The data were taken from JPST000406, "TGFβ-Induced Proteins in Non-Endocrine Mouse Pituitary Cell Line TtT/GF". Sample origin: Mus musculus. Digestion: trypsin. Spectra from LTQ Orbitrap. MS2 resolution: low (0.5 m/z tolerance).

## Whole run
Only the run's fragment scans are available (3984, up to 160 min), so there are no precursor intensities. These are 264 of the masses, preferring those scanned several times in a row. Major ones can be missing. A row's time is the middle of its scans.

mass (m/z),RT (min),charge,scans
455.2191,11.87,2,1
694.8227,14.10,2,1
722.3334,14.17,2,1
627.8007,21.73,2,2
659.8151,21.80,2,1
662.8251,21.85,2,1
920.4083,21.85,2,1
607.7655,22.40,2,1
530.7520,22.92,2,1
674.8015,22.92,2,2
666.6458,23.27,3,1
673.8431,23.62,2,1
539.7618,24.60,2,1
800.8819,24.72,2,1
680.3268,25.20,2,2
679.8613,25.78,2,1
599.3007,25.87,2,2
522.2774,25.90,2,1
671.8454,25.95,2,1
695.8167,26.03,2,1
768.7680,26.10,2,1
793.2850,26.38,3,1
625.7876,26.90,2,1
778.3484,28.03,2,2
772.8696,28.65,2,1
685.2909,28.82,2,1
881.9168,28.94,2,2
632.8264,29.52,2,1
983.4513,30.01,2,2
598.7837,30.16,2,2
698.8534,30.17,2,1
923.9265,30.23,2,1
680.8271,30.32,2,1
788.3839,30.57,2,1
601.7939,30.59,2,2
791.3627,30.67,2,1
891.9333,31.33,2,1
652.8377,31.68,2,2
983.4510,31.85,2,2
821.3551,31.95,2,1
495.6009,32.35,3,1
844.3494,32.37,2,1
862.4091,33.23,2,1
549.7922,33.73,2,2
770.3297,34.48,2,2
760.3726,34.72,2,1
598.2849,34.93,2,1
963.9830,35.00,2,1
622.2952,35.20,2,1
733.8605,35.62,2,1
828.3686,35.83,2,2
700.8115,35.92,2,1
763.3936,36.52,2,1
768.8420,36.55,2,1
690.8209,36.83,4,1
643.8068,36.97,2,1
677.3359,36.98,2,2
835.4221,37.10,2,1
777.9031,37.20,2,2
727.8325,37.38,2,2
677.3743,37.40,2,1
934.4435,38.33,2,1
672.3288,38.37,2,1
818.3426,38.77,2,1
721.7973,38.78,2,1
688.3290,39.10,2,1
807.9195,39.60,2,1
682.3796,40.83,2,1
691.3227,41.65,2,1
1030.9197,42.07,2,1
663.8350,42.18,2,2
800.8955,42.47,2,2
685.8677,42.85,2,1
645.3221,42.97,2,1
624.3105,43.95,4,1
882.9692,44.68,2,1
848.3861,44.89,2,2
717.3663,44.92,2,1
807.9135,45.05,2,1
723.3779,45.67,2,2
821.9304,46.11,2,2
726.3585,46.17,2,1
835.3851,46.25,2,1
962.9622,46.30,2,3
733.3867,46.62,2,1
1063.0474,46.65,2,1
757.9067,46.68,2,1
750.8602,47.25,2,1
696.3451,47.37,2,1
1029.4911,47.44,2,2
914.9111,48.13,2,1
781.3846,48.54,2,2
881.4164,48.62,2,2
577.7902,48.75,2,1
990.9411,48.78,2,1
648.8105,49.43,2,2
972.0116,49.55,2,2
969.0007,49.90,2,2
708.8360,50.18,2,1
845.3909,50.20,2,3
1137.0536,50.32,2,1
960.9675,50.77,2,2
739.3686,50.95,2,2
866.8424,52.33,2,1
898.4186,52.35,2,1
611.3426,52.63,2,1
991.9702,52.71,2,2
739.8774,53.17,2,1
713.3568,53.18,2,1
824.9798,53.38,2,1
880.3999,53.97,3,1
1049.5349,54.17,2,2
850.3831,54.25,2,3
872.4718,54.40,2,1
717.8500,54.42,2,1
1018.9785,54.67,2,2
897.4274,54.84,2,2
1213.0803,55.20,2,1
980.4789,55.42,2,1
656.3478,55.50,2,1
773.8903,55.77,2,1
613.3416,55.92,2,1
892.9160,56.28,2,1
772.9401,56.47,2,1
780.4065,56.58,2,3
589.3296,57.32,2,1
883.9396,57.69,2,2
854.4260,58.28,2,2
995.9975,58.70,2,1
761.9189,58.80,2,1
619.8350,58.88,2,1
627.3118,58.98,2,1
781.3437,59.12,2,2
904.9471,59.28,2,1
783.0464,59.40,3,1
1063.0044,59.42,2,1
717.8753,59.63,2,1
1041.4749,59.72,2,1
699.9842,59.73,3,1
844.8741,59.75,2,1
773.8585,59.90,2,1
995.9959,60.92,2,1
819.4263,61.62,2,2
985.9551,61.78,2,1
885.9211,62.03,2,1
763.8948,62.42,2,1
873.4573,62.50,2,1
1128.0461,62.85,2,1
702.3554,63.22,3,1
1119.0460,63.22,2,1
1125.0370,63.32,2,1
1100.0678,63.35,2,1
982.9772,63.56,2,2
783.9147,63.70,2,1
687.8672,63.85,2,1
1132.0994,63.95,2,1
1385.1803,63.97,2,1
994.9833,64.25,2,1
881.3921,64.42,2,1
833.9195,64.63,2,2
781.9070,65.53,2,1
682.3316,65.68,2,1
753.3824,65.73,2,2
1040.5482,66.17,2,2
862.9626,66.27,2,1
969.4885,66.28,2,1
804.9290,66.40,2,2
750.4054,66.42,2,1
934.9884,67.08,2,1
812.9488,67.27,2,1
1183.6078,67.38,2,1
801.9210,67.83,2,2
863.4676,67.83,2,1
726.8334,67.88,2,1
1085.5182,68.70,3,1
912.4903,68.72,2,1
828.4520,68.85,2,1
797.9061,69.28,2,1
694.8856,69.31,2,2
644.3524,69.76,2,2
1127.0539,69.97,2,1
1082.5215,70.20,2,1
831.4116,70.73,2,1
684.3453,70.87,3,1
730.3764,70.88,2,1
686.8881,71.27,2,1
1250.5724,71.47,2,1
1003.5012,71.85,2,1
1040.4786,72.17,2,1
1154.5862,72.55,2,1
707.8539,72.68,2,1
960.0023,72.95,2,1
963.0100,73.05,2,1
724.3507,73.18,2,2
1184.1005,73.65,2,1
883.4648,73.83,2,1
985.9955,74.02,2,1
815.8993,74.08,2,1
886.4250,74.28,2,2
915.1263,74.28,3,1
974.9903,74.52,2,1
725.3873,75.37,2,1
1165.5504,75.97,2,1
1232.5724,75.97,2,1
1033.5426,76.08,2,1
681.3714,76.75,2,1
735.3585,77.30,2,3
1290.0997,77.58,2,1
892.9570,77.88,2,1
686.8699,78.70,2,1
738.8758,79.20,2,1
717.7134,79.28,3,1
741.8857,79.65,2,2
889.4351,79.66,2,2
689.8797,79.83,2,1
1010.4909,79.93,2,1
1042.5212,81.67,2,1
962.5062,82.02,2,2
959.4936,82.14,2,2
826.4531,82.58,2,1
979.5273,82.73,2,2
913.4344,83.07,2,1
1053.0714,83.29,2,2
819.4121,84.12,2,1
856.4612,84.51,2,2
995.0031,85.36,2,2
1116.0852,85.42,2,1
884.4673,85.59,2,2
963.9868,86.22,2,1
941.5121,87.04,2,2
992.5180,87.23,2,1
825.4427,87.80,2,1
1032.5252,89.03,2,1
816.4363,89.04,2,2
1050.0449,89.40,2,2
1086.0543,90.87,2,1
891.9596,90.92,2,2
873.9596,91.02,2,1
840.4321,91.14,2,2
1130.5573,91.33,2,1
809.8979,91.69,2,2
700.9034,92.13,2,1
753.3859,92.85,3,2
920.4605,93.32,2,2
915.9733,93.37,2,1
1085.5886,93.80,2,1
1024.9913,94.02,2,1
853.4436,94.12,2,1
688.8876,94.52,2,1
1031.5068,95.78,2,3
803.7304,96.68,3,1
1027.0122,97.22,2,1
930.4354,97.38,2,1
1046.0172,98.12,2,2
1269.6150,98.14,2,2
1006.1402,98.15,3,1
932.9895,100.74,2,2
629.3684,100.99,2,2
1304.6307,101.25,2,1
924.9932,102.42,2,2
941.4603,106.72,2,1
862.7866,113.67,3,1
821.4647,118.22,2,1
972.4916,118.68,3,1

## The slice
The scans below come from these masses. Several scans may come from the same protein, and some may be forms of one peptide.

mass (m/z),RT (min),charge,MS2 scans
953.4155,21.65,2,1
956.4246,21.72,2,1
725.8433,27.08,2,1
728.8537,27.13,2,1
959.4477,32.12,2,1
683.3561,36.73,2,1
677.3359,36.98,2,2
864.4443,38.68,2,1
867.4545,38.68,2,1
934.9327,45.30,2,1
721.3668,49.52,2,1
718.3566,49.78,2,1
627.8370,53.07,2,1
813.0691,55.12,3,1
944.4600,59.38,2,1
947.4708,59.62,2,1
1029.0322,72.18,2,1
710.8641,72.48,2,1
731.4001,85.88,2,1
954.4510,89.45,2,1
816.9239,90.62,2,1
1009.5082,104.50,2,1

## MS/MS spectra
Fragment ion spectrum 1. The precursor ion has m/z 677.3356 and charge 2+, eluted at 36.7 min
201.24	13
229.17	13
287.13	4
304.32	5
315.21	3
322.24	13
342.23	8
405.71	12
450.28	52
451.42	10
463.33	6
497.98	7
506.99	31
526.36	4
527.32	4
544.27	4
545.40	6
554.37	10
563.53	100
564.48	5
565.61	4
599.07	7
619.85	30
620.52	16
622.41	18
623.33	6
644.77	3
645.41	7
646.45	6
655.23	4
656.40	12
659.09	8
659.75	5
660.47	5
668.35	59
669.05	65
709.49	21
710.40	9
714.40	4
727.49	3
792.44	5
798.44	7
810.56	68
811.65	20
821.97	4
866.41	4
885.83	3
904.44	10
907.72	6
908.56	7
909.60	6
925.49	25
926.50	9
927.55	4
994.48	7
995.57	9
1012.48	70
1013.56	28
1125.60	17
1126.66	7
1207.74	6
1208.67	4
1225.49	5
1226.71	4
Suggested sequence: DIISDTSGDFRK
Reliability: very strong
Annotated peaks:
450.28	y3
622.41	y5
709.49	y6
810.56	y7
405.71	y7^2
925.49	y8
463.33	y8^2
1012.48	y9
506.99	y9^2
1125.60	y10
563.53	y10^2
619.85	y11^2
229.17	b2
342.23	b3
544.27	b5
645.41	b6
904.44	b9
1207.74	b11
792.44	y7-H2O
994.48	y9-H2O
995.57	y9-NH3
554.37	y10-H2O^2
526.36	b5-H2O
714.40	b7-H2O
201.24	a2
668.35	parent-H2O^2
451.42	y3 iso1
623.33	y5 iso1
710.40	y6 iso1
811.65	y7 iso1
926.50	y8 iso1
1013.56	y9 iso1
1126.66	y10 iso1
1208.67	b11 iso1

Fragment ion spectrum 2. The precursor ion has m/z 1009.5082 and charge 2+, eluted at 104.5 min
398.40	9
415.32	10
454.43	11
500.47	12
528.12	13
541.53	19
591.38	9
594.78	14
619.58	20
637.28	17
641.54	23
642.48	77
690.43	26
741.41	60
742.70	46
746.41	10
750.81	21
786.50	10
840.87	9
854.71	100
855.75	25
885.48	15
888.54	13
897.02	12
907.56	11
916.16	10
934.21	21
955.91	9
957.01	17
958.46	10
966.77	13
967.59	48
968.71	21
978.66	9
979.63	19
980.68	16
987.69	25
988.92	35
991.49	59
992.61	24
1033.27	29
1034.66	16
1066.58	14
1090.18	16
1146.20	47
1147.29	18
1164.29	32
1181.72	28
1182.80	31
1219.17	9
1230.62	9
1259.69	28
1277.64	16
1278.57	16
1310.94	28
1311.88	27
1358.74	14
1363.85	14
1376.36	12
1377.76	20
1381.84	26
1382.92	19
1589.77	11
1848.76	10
Suggested sequence: EM(ox)SC(cam)IAEDVIIVTSSLTK(+6)
Reliability: very strong
Annotated peaks:
454.43	y4
541.53	y5
642.48	y6
741.41	y7
854.71	y8
967.59	y9
1066.58	y10
1181.72	y11
591.38	y11^2
1310.94	y12
1381.84	y13
637.28	b5
1164.29	b10
1277.64	b11
1363.85	y13-H2O
690.43	b6-H2O
934.21	b8-H2O
1259.69	b11-H2O
1358.74	b12-H2O
855.75	y8 iso1
968.71	y9 iso1
1278.57	b11 iso1
1311.88	y12 iso1
1382.92	y13 iso1

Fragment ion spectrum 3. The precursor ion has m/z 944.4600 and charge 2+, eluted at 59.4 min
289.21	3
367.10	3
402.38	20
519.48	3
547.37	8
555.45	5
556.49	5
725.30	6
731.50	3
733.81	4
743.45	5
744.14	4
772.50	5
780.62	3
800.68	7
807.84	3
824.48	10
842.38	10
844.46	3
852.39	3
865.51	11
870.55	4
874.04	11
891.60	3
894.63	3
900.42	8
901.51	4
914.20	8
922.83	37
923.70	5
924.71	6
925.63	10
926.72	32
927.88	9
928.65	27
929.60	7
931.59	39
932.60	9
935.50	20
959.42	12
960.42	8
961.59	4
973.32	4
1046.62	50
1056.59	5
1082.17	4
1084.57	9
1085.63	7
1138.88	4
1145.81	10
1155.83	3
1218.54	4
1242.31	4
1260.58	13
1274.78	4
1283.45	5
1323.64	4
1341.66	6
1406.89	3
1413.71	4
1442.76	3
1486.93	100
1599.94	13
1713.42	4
Suggested sequence: C(cam)QLPEDVDPTSVTSALR
Reliability: very strong
Annotated peaks:
547.37	y5
931.59	y9
1046.62	y10
1145.81	y11
1260.58	y12
1486.93	y14
744.14	y14^2
1599.94	y15
800.68	y15^2
289.21	b2
402.38	b3
743.45	b6
842.38	b7
1341.66	b12
1442.76	b13
725.30	b6-H2O
824.48	b7-H2O
1323.64	b12-H2O
935.50	parent-H2O^2
932.60	y9 iso1

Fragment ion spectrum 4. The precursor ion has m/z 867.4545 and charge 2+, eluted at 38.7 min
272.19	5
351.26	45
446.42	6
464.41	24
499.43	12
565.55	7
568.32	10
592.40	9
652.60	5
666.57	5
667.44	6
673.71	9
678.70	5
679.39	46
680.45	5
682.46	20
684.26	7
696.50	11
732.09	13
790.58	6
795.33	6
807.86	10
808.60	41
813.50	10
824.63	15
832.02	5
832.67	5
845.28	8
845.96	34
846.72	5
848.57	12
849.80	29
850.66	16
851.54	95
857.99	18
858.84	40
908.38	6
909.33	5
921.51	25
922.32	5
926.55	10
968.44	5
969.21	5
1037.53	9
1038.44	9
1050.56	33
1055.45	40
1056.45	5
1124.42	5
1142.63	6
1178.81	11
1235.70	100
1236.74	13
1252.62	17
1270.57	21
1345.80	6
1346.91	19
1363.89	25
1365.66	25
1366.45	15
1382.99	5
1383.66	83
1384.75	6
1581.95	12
Suggested sequence: VGDVQGQELESQLPTK(+6)
Reliability: very strong
Annotated peaks:
351.26	y3
464.41	y4
592.40	y5
679.39	y6
808.60	y7
921.51	y8
1050.56	y9
1178.81	y10
1235.70	y11
1363.89	y12
682.46	y12^2
732.09	y13^2
272.19	b3
499.43	b5
684.26	b7
813.50	b8
926.55	b9
1055.45	b10
1142.63	b11
1270.57	b12
1383.66	b13
446.42	y4-H2O
1345.80	y12-H2O
667.44	b7-NH3
795.33	b8-H2O
908.38	b9-H2O
1037.53	b10-H2O
1038.44	b10-NH3
1124.42	b11-H2O
1252.62	b12-H2O
1365.66	b13-H2O
858.84	parent-H2O^2
680.45	y6 iso1
922.32	y8 iso1
1056.45	b10 iso1
1236.74	y11 iso1
1384.75	b13 iso1

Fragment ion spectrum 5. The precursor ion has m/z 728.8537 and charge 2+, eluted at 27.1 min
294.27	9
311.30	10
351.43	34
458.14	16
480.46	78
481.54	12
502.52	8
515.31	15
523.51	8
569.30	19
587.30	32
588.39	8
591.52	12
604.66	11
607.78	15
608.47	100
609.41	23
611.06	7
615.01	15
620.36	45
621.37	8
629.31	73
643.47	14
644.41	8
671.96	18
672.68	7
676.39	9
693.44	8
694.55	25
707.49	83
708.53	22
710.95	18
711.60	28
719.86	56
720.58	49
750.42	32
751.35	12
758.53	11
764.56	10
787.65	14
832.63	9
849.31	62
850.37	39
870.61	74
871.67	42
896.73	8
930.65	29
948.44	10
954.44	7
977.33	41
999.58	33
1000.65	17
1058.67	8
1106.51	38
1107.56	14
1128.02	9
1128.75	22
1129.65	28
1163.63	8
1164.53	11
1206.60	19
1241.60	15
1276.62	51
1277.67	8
Suggested sequence: AEQEEYVQEGIR(+6)
Reliability: very strong
Annotated peaks:
294.27	y2
351.43	y3
480.46	y4
608.47	y5
707.49	y6
870.61	y7
999.58	y8
1128.75	y9
629.31	y10^2
693.44	y11^2
458.14	b4
587.30	b5
750.42	b6
849.31	b7
977.33	b8
1106.51	b9
1163.63	b10
1276.62	b11
311.30	b3-H2O
569.30	b5-H2O
719.86	parent-H2O^2
481.54	y4 iso1
588.39	b5 iso1
609.41	y5 iso1
708.53	y6 iso1
751.35	b6 iso1
850.37	b7 iso1
871.67	y7 iso1
1000.65	y8 iso1
1107.56	b9 iso1
1277.67	b11 iso1

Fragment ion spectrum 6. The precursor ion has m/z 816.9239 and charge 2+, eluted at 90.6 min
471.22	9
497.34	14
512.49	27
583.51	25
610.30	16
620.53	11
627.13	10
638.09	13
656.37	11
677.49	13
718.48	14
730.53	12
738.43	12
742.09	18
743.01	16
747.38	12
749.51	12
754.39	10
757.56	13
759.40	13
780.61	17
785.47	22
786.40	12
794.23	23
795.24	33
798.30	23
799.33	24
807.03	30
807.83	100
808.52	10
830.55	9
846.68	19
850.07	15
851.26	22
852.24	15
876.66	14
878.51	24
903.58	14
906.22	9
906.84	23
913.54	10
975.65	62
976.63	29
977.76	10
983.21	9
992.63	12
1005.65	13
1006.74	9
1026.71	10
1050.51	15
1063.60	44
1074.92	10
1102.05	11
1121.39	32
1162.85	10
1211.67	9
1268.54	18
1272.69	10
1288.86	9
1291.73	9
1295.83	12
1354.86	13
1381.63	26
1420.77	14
Suggested sequence: VIEEVSDMFAFIAR(+6)
Reliability: very strong
Annotated peaks:
512.49	y4
583.51	y5
730.53	y6
1063.60	y9
1162.85	y10
1291.73	y11
1420.77	y12
471.22	b4
903.58	b8
1050.51	b9
1121.39	b10
1268.54	b11
1381.63	b12
754.39	b7-H2O
807.83	parent-H2O^2

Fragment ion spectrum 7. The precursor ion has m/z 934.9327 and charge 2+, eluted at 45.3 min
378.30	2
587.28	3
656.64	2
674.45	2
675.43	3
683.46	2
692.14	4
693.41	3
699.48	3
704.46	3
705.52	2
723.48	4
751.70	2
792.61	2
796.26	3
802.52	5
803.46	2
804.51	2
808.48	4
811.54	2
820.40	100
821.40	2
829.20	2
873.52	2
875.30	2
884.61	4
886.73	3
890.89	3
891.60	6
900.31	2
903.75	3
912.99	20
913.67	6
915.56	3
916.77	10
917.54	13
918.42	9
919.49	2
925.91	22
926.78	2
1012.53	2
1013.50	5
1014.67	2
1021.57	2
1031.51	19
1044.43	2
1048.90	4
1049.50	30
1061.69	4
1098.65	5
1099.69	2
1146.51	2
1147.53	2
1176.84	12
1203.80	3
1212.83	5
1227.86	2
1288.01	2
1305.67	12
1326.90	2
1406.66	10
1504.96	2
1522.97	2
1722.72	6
Suggested sequence: YADLTEDQLPSC(cam)ESLK
Reliability: very strong
Annotated peaks:
723.48	y6
820.40	y7
1061.69	y9
1176.84	y10
1305.67	y11
1406.66	y12
693.41	b6
808.48	b7
1049.50	b9
1722.72	b15
802.52	y7-H2O
915.56	y8-H2O
1044.43	y9-NH3
675.43	b6-H2O
1031.51	b9-H2O
925.91	parent-H2O^2
821.40	y7 iso1

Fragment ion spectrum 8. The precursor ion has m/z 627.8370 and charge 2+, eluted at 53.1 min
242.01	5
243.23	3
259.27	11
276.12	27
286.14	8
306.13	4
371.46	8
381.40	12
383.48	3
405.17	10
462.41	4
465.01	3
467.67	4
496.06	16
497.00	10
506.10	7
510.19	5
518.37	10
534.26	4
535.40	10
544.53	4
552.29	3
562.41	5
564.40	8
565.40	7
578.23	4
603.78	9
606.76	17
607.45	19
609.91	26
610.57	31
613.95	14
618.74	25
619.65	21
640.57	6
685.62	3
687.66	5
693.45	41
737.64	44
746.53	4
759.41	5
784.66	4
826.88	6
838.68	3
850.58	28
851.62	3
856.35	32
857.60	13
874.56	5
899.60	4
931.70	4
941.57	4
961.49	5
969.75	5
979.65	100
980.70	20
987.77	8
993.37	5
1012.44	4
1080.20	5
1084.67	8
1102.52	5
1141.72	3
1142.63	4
Suggested sequence: FQELLQDLDK(+6)
Reliability: very strong
Annotated peaks:
381.40	y3
496.06	y4
737.64	y6
850.58	y7
979.65	y8
276.12	b2
405.17	b3
518.37	b4
759.41	b6
874.56	b7
987.77	b8
1102.52	b9
607.45	y5-NH3
259.27	b2-NH3
857.60	b7-NH3
1084.67	b9-H2O
618.74	parent-H2O^2
851.62	y7 iso1
980.70	y8 iso1

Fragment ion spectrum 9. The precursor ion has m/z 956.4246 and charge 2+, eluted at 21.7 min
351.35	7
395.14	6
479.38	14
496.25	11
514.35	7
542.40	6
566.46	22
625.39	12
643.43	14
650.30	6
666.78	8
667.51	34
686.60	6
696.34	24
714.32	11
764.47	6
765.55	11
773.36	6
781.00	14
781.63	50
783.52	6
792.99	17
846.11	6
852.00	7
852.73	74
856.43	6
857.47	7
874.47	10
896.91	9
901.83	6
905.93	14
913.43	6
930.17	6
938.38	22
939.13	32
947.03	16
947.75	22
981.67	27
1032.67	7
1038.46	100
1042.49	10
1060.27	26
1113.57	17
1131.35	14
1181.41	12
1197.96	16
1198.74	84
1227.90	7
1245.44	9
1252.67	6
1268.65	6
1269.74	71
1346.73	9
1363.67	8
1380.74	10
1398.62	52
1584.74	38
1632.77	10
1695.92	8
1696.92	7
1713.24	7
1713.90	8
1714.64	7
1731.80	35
Suggested sequence: TPEGEEAC(cam)GEANTSQAVR(+6)
Reliability: very strong
Annotated peaks:
351.35	y3
479.38	y4
566.46	y5
667.51	y6
781.63	y7
852.73	y8
981.67	y9
1038.46	y10
1198.74	y11
1269.74	y12
1398.62	y13
1584.74	y15
792.99	y15^2
1713.90	y16
905.93	y17^2
514.35	b5
643.43	b6
714.32	b7
874.47	b8
1060.27	b10
1131.35	b11
1245.44	b12
1346.73	b13
1632.77	b16
1731.80	b17
1252.67	y12-NH3
1380.74	y13-H2O
1695.92	y16-H2O
496.25	b5-H2O
625.39	b6-H2O
696.34	b7-H2O
856.43	b8-H2O
913.43	b9-H2O
1042.49	b10-H2O
1113.57	b11-H2O
1714.64	b17-NH3
686.60	a7
947.75	parent-H2O^2

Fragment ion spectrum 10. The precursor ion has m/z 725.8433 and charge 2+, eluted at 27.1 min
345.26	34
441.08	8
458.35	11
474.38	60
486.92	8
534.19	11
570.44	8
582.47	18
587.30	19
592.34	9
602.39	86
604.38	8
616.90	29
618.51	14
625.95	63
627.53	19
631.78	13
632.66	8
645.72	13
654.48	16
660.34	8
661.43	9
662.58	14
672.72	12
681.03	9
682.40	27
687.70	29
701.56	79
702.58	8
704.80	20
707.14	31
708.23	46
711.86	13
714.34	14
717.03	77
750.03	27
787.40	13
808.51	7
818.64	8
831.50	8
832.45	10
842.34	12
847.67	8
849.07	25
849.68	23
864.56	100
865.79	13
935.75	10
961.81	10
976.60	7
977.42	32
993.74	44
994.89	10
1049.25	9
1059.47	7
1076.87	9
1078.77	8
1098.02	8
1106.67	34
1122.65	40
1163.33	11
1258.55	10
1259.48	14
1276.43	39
Compared with scan 5, the neutral mass is about 6.02 Da lighter. Recurring here: that scan's b4, b5, b8, b9 and b11. Shifted by that mass: that scan's y3 to 345.26, y4 to 474.38, y5 to 602.39, y6 to 701.56, y7 to 864.56.
Suggested sequence: AEQEEYVQEGIR
Reliability: very strong
Annotated peaks:
345.26	y3
474.38	y4
602.39	y5
701.56	y6
864.56	y7
993.74	y8
1122.65	y9
625.95	y10^2
458.35	b4
587.30	b5
977.42	b8
1106.67	b9
1276.43	b11
847.67	y7-NH3
976.60	y8-NH3
441.08	b4-NH3
570.44	b5-NH3
831.50	b7-H2O
832.45	b7-NH3
1258.55	b11-H2O
717.03	parent-H2O^2
702.58	y6 iso1
994.89	y8 iso1

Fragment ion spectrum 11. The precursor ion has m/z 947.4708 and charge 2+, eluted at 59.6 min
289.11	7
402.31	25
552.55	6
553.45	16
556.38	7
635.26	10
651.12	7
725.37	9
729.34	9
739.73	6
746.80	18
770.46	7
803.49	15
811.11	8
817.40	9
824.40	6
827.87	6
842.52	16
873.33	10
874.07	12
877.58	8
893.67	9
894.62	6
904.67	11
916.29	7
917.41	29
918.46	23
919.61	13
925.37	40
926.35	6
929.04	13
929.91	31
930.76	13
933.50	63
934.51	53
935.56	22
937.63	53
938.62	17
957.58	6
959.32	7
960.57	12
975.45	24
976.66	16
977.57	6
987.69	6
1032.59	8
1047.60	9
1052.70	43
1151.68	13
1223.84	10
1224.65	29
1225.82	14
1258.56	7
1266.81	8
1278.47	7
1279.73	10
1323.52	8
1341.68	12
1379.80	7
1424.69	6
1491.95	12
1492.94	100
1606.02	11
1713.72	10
Compared with scan 3, this peptide measures about 6.02 Da heavier. Shared peaks include that scan's b2, b3, b7 and b12. Shifted by that mass: scan 3's y5 to 553.45, y9 to 937.63, y10 to 1052.70, y11 to 1151.68, y12 to 1266.81.
Suggested sequence: C(cam)QLPEDVDPTSVTSALR(+6)
Reliability: very strong
Annotated peaks:
553.45	y5
739.73	y7
937.63	y9
1052.70	y10
1151.68	y11
1266.81	y12
1492.94	y14
1606.02	y15
803.49	y15^2
289.11	b2
402.31	b3
842.52	b7
957.58	b8
1341.68	b12
725.37	b6-H2O
824.40	b7-H2O
1224.65	b11-H2O
1424.69	b13-H2O
1225.82	b11-H2O iso1

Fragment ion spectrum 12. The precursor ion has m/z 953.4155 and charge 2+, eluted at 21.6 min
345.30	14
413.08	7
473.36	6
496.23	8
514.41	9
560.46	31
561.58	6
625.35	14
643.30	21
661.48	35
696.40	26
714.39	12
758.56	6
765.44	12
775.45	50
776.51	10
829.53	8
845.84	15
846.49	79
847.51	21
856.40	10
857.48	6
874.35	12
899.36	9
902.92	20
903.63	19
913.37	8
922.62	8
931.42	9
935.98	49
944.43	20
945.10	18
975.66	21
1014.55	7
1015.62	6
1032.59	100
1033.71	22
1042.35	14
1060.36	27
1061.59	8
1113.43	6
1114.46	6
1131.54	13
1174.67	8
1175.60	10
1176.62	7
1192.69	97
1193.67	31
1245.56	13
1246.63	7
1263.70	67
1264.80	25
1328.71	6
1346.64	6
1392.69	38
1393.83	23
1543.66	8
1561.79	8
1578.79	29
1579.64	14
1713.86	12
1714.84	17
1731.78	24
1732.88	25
Against scan 9, this peptide measures about 6.02 Da lighter. Shared peaks include that scan's b6, b7, b8, b10, b11, b12, b13 and b17. Moved by the same mass: scan 9's y3 to 345.30, y4 to 473.36, y5 to 560.46, y6 to 661.48, y7 to 775.45.
Suggested sequence: TPEGEEAC(cam)GEANTSQAVR
Reliability: very strong
Annotated peaks:
345.30	y3
473.36	y4
560.46	y5
661.48	y6
775.45	y7
846.49	y8
975.66	y9
1032.59	y10
1192.69	y11
1263.70	y12
1392.69	y13
1578.79	y15
902.92	y17^2
514.41	b5
643.30	b6
714.39	b7
874.35	b8
931.42	b9
1060.36	b10
1131.54	b11
1245.56	b12
1346.64	b13
1731.78	b17
758.56	y7-NH3
829.53	y8-NH3
1014.55	y10-H2O
1174.67	y11-H2O
1175.60	y11-NH3
496.23	b5-H2O
625.35	b6-H2O
696.40	b7-H2O
856.40	b8-H2O
913.37	b9-H2O
1113.43	b11-H2O
1328.71	b13-H2O
1543.66	b15-H2O
1713.86	b17-H2O
1714.84	b17-NH3
944.43	parent-H2O^2
561.58	y5 iso1
776.51	y7 iso1
847.51	y8 iso1
857.48	b8-H2O iso1
1033.71	y10 iso1
1176.62	y11-NH3 iso1
1193.67	y11 iso1
1264.80	y12 iso1
1393.83	y13 iso1
1579.64	y15 iso1
1732.88	b17 iso1

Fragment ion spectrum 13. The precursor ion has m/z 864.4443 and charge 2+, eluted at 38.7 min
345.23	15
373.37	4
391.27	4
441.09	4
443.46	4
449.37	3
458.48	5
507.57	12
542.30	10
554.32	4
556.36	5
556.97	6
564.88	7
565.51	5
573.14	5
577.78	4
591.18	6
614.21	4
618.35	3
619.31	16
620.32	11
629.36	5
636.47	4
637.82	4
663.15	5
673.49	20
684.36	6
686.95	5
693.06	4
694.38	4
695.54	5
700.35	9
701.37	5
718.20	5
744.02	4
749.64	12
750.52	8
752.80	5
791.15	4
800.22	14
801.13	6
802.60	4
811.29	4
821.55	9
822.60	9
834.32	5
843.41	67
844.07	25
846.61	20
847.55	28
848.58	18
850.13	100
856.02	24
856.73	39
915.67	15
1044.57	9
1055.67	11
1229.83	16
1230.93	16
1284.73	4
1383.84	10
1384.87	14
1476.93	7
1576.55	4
Against scan 4, this peptide measures about 6.02 Da lighter. Shared peaks include that scan's b7, b10 and b13. Moved by the same mass: scan 4's y3 to 345.23, y4 to 458.48, y6 to 673.49, y7 to 802.60, y8 to 915.67.
Suggested sequence: VGDVQGQELESQLPTK
Reliability: very strong
Annotated peaks:
345.23	y3
458.48	y4
673.49	y6
802.60	y7
915.67	y8
1044.57	y9
1229.83	y11
556.36	b6
684.36	b7
1055.67	b10
1383.84	b13

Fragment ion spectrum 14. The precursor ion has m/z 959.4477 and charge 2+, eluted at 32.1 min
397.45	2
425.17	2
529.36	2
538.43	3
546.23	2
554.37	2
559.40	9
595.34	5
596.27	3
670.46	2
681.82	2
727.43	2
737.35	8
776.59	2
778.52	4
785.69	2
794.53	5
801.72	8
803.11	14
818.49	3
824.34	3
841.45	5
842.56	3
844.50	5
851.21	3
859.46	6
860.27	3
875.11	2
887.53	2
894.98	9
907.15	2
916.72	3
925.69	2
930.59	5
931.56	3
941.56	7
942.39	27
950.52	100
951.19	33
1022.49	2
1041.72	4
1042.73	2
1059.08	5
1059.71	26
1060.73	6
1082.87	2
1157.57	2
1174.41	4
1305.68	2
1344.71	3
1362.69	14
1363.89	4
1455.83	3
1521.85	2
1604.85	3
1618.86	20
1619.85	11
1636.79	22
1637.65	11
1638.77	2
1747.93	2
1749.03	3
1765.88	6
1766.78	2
Suggested sequence: EAINQGMDEELER(+6)DEK(+6)
Reliability: very strong
Annotated peaks:
559.40	y4
801.72	y6
930.59	y7
1059.71	y8
1305.68	y10
1362.69	y11
681.82	y11^2
1604.85	y13
803.11	y13^2
894.98	y15^2
859.46	b8
1521.85	b13
1636.79	b14
1765.88	b15
670.46	y5-H2O
1041.72	y8-H2O
1157.57	y9-NH3
1344.71	y11-H2O
538.43	b5-H2O
595.34	b6-H2O
727.43	b7-NH3
841.45	b8-H2O
1618.86	b14-H2O
1747.93	b15-H2O
950.52	parent-H2O^2
842.56	b8-H2O iso1
860.27	b8 iso1
931.56	y7 iso1
1042.73	y8-H2O iso1
1060.73	y8 iso1
1619.85	b14-H2O iso1
1637.65	b14 iso1
1766.78	b15 iso1

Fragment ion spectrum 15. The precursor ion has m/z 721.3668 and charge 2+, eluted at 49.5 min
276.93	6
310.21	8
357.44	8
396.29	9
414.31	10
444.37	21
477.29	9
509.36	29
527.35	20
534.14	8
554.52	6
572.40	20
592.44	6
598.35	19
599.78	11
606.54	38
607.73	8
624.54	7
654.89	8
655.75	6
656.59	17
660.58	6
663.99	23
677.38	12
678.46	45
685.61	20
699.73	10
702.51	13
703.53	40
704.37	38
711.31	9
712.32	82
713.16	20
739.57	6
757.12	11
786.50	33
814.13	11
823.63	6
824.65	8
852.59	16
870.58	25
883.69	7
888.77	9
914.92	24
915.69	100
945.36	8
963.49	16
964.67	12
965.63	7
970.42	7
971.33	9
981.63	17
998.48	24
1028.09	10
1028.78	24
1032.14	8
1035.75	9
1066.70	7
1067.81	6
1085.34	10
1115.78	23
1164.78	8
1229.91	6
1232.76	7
Suggested sequence: DPNSIETLQSFGK(+6)
Reliability: very strong
Annotated peaks:
357.44	y3
444.37	y4
572.40	y5
685.61	y6
786.50	y7
915.69	y8
1028.78	y9
1115.78	y10
1229.91	y11
663.99	y12^2
414.31	b4
527.35	b5
656.59	b6
870.58	b8
998.48	b9
1232.76	b11
554.52	y5-H2O
606.54	y11-H2O^2
310.21	b3-NH3
396.29	b4-H2O
509.36	b5-H2O
739.57	b7-H2O
852.59	b8-H2O
981.63	b9-NH3
712.32	parent-H2O^2

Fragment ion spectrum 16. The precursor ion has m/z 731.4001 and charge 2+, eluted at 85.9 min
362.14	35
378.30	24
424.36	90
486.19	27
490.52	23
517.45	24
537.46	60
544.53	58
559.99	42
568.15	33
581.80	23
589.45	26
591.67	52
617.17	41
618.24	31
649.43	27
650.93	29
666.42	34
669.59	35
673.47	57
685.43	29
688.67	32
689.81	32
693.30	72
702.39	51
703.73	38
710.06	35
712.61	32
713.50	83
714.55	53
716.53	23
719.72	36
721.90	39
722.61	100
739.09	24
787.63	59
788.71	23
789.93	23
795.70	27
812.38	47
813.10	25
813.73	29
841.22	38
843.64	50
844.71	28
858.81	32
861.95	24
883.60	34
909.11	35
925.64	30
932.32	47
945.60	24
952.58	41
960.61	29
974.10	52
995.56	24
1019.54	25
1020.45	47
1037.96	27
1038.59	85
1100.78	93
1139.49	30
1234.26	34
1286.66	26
Suggested sequence: DFVSEAYLITLGK(+6)
Reliability: weak
Could also be: DFVSEAYLLTLGK(+6) [weak]
I/L variants: identical fragment masses.
Annotated peaks under the best match:
424.36	y4
537.46	y5
813.73	y7
1100.78	y10
362.14	b3
649.43	b6
812.38	b7
925.64	b8
1038.59	b9
995.56	y9-H2O
722.61	parent-H2O^2

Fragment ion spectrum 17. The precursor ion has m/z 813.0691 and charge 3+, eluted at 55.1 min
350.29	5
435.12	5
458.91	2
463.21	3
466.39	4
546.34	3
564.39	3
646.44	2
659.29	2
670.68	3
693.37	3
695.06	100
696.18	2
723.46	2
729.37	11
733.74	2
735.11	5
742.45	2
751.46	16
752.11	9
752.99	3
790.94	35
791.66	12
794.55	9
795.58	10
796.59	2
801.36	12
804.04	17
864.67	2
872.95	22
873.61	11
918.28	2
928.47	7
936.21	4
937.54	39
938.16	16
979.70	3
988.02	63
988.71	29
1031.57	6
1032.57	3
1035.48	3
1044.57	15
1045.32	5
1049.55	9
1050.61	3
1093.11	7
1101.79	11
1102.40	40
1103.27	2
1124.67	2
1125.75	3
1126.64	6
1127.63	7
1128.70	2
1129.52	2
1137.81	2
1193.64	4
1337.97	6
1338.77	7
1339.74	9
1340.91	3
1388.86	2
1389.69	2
Relative to scan 7, this peptide measures about 568.33 Da heavier. Recurring here: that scan's b6 and b9. Moved by the same mass: scan 7's y7 to 1388.86 (y12 here).
Suggested sequence: YADLTEDQLPSC(cam)ESLK(+6)DTIAR(+6)
Reliability: very strong
Annotated peaks:
466.39	y4
646.44	y11^2
1388.86	y12
695.06	y12^2
751.46	y13^2
872.95	y15^2
937.54	y16^2
988.02	y17^2
1102.40	y19^2
1137.81	y20^2
350.29	b3
463.21	b4
693.37	b6
936.21	b8
1049.55	b9
546.34	b5-H2O
1044.57	y9 or y18^2
1050.61	b9 iso1
1389.69	y12 iso1

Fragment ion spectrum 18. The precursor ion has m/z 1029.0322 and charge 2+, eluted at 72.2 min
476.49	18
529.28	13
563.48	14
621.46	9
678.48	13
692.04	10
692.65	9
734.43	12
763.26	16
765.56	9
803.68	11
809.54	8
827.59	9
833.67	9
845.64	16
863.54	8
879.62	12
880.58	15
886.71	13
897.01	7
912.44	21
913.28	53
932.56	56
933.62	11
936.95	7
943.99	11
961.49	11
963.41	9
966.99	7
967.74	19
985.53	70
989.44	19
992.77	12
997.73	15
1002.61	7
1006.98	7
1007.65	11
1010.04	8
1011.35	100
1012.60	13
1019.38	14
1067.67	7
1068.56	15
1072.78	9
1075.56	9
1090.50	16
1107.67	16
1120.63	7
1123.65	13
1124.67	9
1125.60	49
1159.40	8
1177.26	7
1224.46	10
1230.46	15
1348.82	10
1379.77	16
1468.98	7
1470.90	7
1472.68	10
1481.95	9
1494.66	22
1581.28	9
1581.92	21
Suggested sequence: AIDIYEQVGTSAMDSPLLK(+6)
Reliability: very strong
Annotated peaks:
476.49	y4
563.48	y5
678.48	y6
809.54	y7
880.58	y8
967.74	y9
1068.56	y10
1125.60	y11
1481.95	y14
879.62	y16^2
936.95	y17^2
833.67	b7
932.56	b8
989.44	b9
1090.50	b10
1379.77	b13
1494.66	b14
1581.92	b15
863.54	y8-NH3
1107.67	y11-H2O
1159.40	b11-H2O
933.62	b8 iso1

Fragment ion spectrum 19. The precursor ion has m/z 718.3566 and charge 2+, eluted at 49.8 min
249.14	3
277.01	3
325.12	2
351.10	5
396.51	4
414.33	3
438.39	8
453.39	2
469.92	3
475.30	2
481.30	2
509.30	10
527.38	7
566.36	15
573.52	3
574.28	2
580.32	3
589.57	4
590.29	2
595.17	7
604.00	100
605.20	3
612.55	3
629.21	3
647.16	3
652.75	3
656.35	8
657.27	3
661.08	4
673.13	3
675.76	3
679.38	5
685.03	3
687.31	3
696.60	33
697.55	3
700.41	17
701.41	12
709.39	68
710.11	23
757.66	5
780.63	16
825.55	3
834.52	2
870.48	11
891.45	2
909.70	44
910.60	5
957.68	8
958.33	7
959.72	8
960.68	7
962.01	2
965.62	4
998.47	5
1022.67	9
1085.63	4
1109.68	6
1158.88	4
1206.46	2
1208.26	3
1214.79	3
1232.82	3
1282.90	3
Compared with scan 15, this peptide measures about 6.02 Da lighter. Shared peaks include that scan's b4, b5, b6, b8, b9 and b11. Shifted by that mass: that scan's y3 to 351.10, y4 to 438.39, y5 to 566.36, y6 to 679.38, y7 to 780.63.
Suggested sequence: DPNSIETLQSFGK
Reliability: very strong
Annotated peaks:
351.10	y3
438.39	y4
566.36	y5
679.38	y6
780.63	y7
909.70	y8
1022.67	y9
1109.68	y10
612.55	y11^2
661.08	y12^2
414.33	b4
527.38	b5
656.35	b6
870.48	b8
998.47	b9
1085.63	b10
1232.82	b11
509.30	b5-H2O
1214.79	b11-H2O
709.39	parent-H2O^2
657.27	b6 iso1
910.60	y8 iso1

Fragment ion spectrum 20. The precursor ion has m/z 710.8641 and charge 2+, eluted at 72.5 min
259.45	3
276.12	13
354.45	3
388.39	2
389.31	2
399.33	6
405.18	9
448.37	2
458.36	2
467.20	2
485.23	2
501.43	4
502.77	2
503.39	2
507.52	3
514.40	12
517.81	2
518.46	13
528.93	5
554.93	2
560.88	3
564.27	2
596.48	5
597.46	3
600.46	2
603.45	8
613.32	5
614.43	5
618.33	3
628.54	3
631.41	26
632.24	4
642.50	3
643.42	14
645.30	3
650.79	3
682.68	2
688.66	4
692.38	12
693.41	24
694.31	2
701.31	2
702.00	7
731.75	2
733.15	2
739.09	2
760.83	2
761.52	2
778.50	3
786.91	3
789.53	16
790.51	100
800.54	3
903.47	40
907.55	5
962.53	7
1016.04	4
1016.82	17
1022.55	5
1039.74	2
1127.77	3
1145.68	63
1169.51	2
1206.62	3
Suggested sequence: FQELIFEDFAR(+6)
Reliability: very strong
Annotated peaks:
399.33	y3
514.40	y4
643.42	y5
790.51	y6
903.47	y7
1016.82	y8
1145.68	y9
276.12	b2
405.18	b3
518.46	b4
631.41	b5
778.50	b6
907.55	b7
1022.55	b8
1169.51	b9
1127.77	y9-H2O
501.43	b4-NH3
613.32	b5-H2O
614.43	b5-NH3
761.52	b6-NH3
603.45	a5
702.00	parent-H2O^2
632.24	b5 iso1

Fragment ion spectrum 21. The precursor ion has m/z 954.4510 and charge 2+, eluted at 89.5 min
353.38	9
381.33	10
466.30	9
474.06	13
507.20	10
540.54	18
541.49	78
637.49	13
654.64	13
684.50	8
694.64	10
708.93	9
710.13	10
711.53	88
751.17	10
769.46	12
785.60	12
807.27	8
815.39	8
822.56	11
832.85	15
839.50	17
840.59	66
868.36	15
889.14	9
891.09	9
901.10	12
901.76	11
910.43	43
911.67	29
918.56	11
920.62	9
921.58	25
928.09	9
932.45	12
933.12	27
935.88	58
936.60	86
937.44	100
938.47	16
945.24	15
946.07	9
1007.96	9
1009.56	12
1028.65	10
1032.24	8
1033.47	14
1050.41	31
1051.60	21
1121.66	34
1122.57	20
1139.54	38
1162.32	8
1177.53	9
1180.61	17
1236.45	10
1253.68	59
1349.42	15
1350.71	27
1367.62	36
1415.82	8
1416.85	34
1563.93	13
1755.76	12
Suggested sequence: ENTFYNWLEGLC(cam)VEK(+6)
Reliability: very strong
Annotated peaks:
381.33	y3
541.49	y4
654.64	y5
711.53	y6
840.59	y7
1139.54	y9
1253.68	y10
1416.85	y11
708.93	y11^2
1563.93	y12
769.46	b6
1367.62	b11
1755.76	b14
822.56	y7-H2O
936.60	y8-NH3
937.44	b7-H2O
1180.61	b9-NH3
1350.71	b11-NH3
637.49	b5-H2O or y5-NH3

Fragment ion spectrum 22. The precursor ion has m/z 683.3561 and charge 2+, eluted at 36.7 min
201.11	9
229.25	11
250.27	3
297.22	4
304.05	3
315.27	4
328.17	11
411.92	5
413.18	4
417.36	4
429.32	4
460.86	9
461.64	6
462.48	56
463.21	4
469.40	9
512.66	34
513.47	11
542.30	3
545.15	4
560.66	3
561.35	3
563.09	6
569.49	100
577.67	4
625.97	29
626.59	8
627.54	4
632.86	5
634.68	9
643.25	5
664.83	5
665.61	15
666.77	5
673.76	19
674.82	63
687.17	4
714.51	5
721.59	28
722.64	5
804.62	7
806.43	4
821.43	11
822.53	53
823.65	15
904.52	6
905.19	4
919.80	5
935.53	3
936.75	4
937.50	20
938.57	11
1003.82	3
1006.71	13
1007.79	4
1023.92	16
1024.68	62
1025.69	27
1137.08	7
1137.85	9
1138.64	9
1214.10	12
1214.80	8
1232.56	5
Compared with scan 1, the neutral mass is about 12.04 Da heavier. The peaks in common include that scan's b2 and b9. Shifted by that mass, divided by the ion's charge: that scan's y3 to 462.48, y5 to 634.68, y6 to 721.59, y7 to 822.53, y7^2 to 411.92.
Suggested sequence: DIISDTSGDFR(+6)K(+6)
Reliability: very strong
Annotated peaks:
315.27	y2
462.48	y3
577.67	y4
634.68	y5
721.59	y6
822.53	y7
411.92	y7^2
937.50	y8
469.40	y8^2
1024.68	y9
512.66	y9^2
1137.85	y10
569.49	y10^2
625.97	y11^2
229.25	b2
429.32	b4
904.52	b9
804.62	y7-H2O
1006.71	y9-H2O
714.51	b7-H2O
201.11	a2
674.82	parent-H2O^2
722.64	y6 iso1
823.65	y7 iso1
938.57	y8 iso1
1007.79	y9-H2O iso1
1025.69	y9 iso1

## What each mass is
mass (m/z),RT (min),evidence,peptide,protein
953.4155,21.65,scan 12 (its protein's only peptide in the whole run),TPEGEEAC(cam)GEANTSQAVR,Vasn (rests on one peptide)
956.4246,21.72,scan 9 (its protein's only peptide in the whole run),TPEGEEAC(cam)GEANTSQAVR(+6),Vasn (rests on one peptide)
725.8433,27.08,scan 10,AEQEEYVQEGIR,Myo1e (or a close relative)
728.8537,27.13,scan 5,AEQEEYVQEGIR(+6),Myo1e (or a close relative)
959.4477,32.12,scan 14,EAINQGMDEELER(+6)DEK(+6),Pdhb
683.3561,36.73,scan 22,DIISDTSGDFR(+6)K(+6),Anxa2
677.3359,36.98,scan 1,DIISDTSGDFRK,Anxa2
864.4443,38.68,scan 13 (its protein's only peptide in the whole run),VGDVQGQELESQLPTK,Vcpip1 (rests on one peptide)
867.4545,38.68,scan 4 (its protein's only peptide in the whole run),VGDVQGQELESQLPTK(+6),Vcpip1 (rests on one peptide)
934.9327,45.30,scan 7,YADLTEDQLPSC(cam)ESLK,Pgam1
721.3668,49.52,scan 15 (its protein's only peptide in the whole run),DPNSIETLQSFGK(+6),Pitrm1 (rests on one peptide)
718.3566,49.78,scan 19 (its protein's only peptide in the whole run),DPNSIETLQSFGK,Pitrm1 (rests on one peptide)
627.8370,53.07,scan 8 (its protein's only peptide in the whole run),FQELLQDLDK(+6),Gadd45gip1 (rests on one peptide)
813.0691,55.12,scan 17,YADLTEDQLPSC(cam)ESLK(+6)DTIAR(+6),Pgam1
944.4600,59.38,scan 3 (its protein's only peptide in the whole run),C(cam)QLPEDVDPTSVTSALR,Hspb7 (rests on one peptide)
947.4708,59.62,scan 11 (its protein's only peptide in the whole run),C(cam)QLPEDVDPTSVTSALR(+6),Hspb7 (rests on one peptide)
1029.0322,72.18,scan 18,AIDIYEQVGTSAMDSPLLK(+6),Napa
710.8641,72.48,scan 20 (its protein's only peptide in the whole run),FQELIFEDFAR(+6),Niban2 (rests on one peptide)
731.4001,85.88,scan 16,DFVSEAYLITLGK(+6) (I or L uncertain),Cyfip1 (or a close relative)
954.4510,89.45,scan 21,ENTFYNWLEGLC(cam)VEK(+6),Ero1a
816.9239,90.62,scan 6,VIEEVSDMFAFIAR(+6),Prep
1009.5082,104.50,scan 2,EM(ox)SC(cam)IAEDVIIVTSSLTK(+6),Copg1

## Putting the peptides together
- Scans 7 and 17: 2 peptides of Phosphoglycerate mutase 1 (Pgam1, Q9DBJ1). These scans cover residues 142-162 of its 254 residues.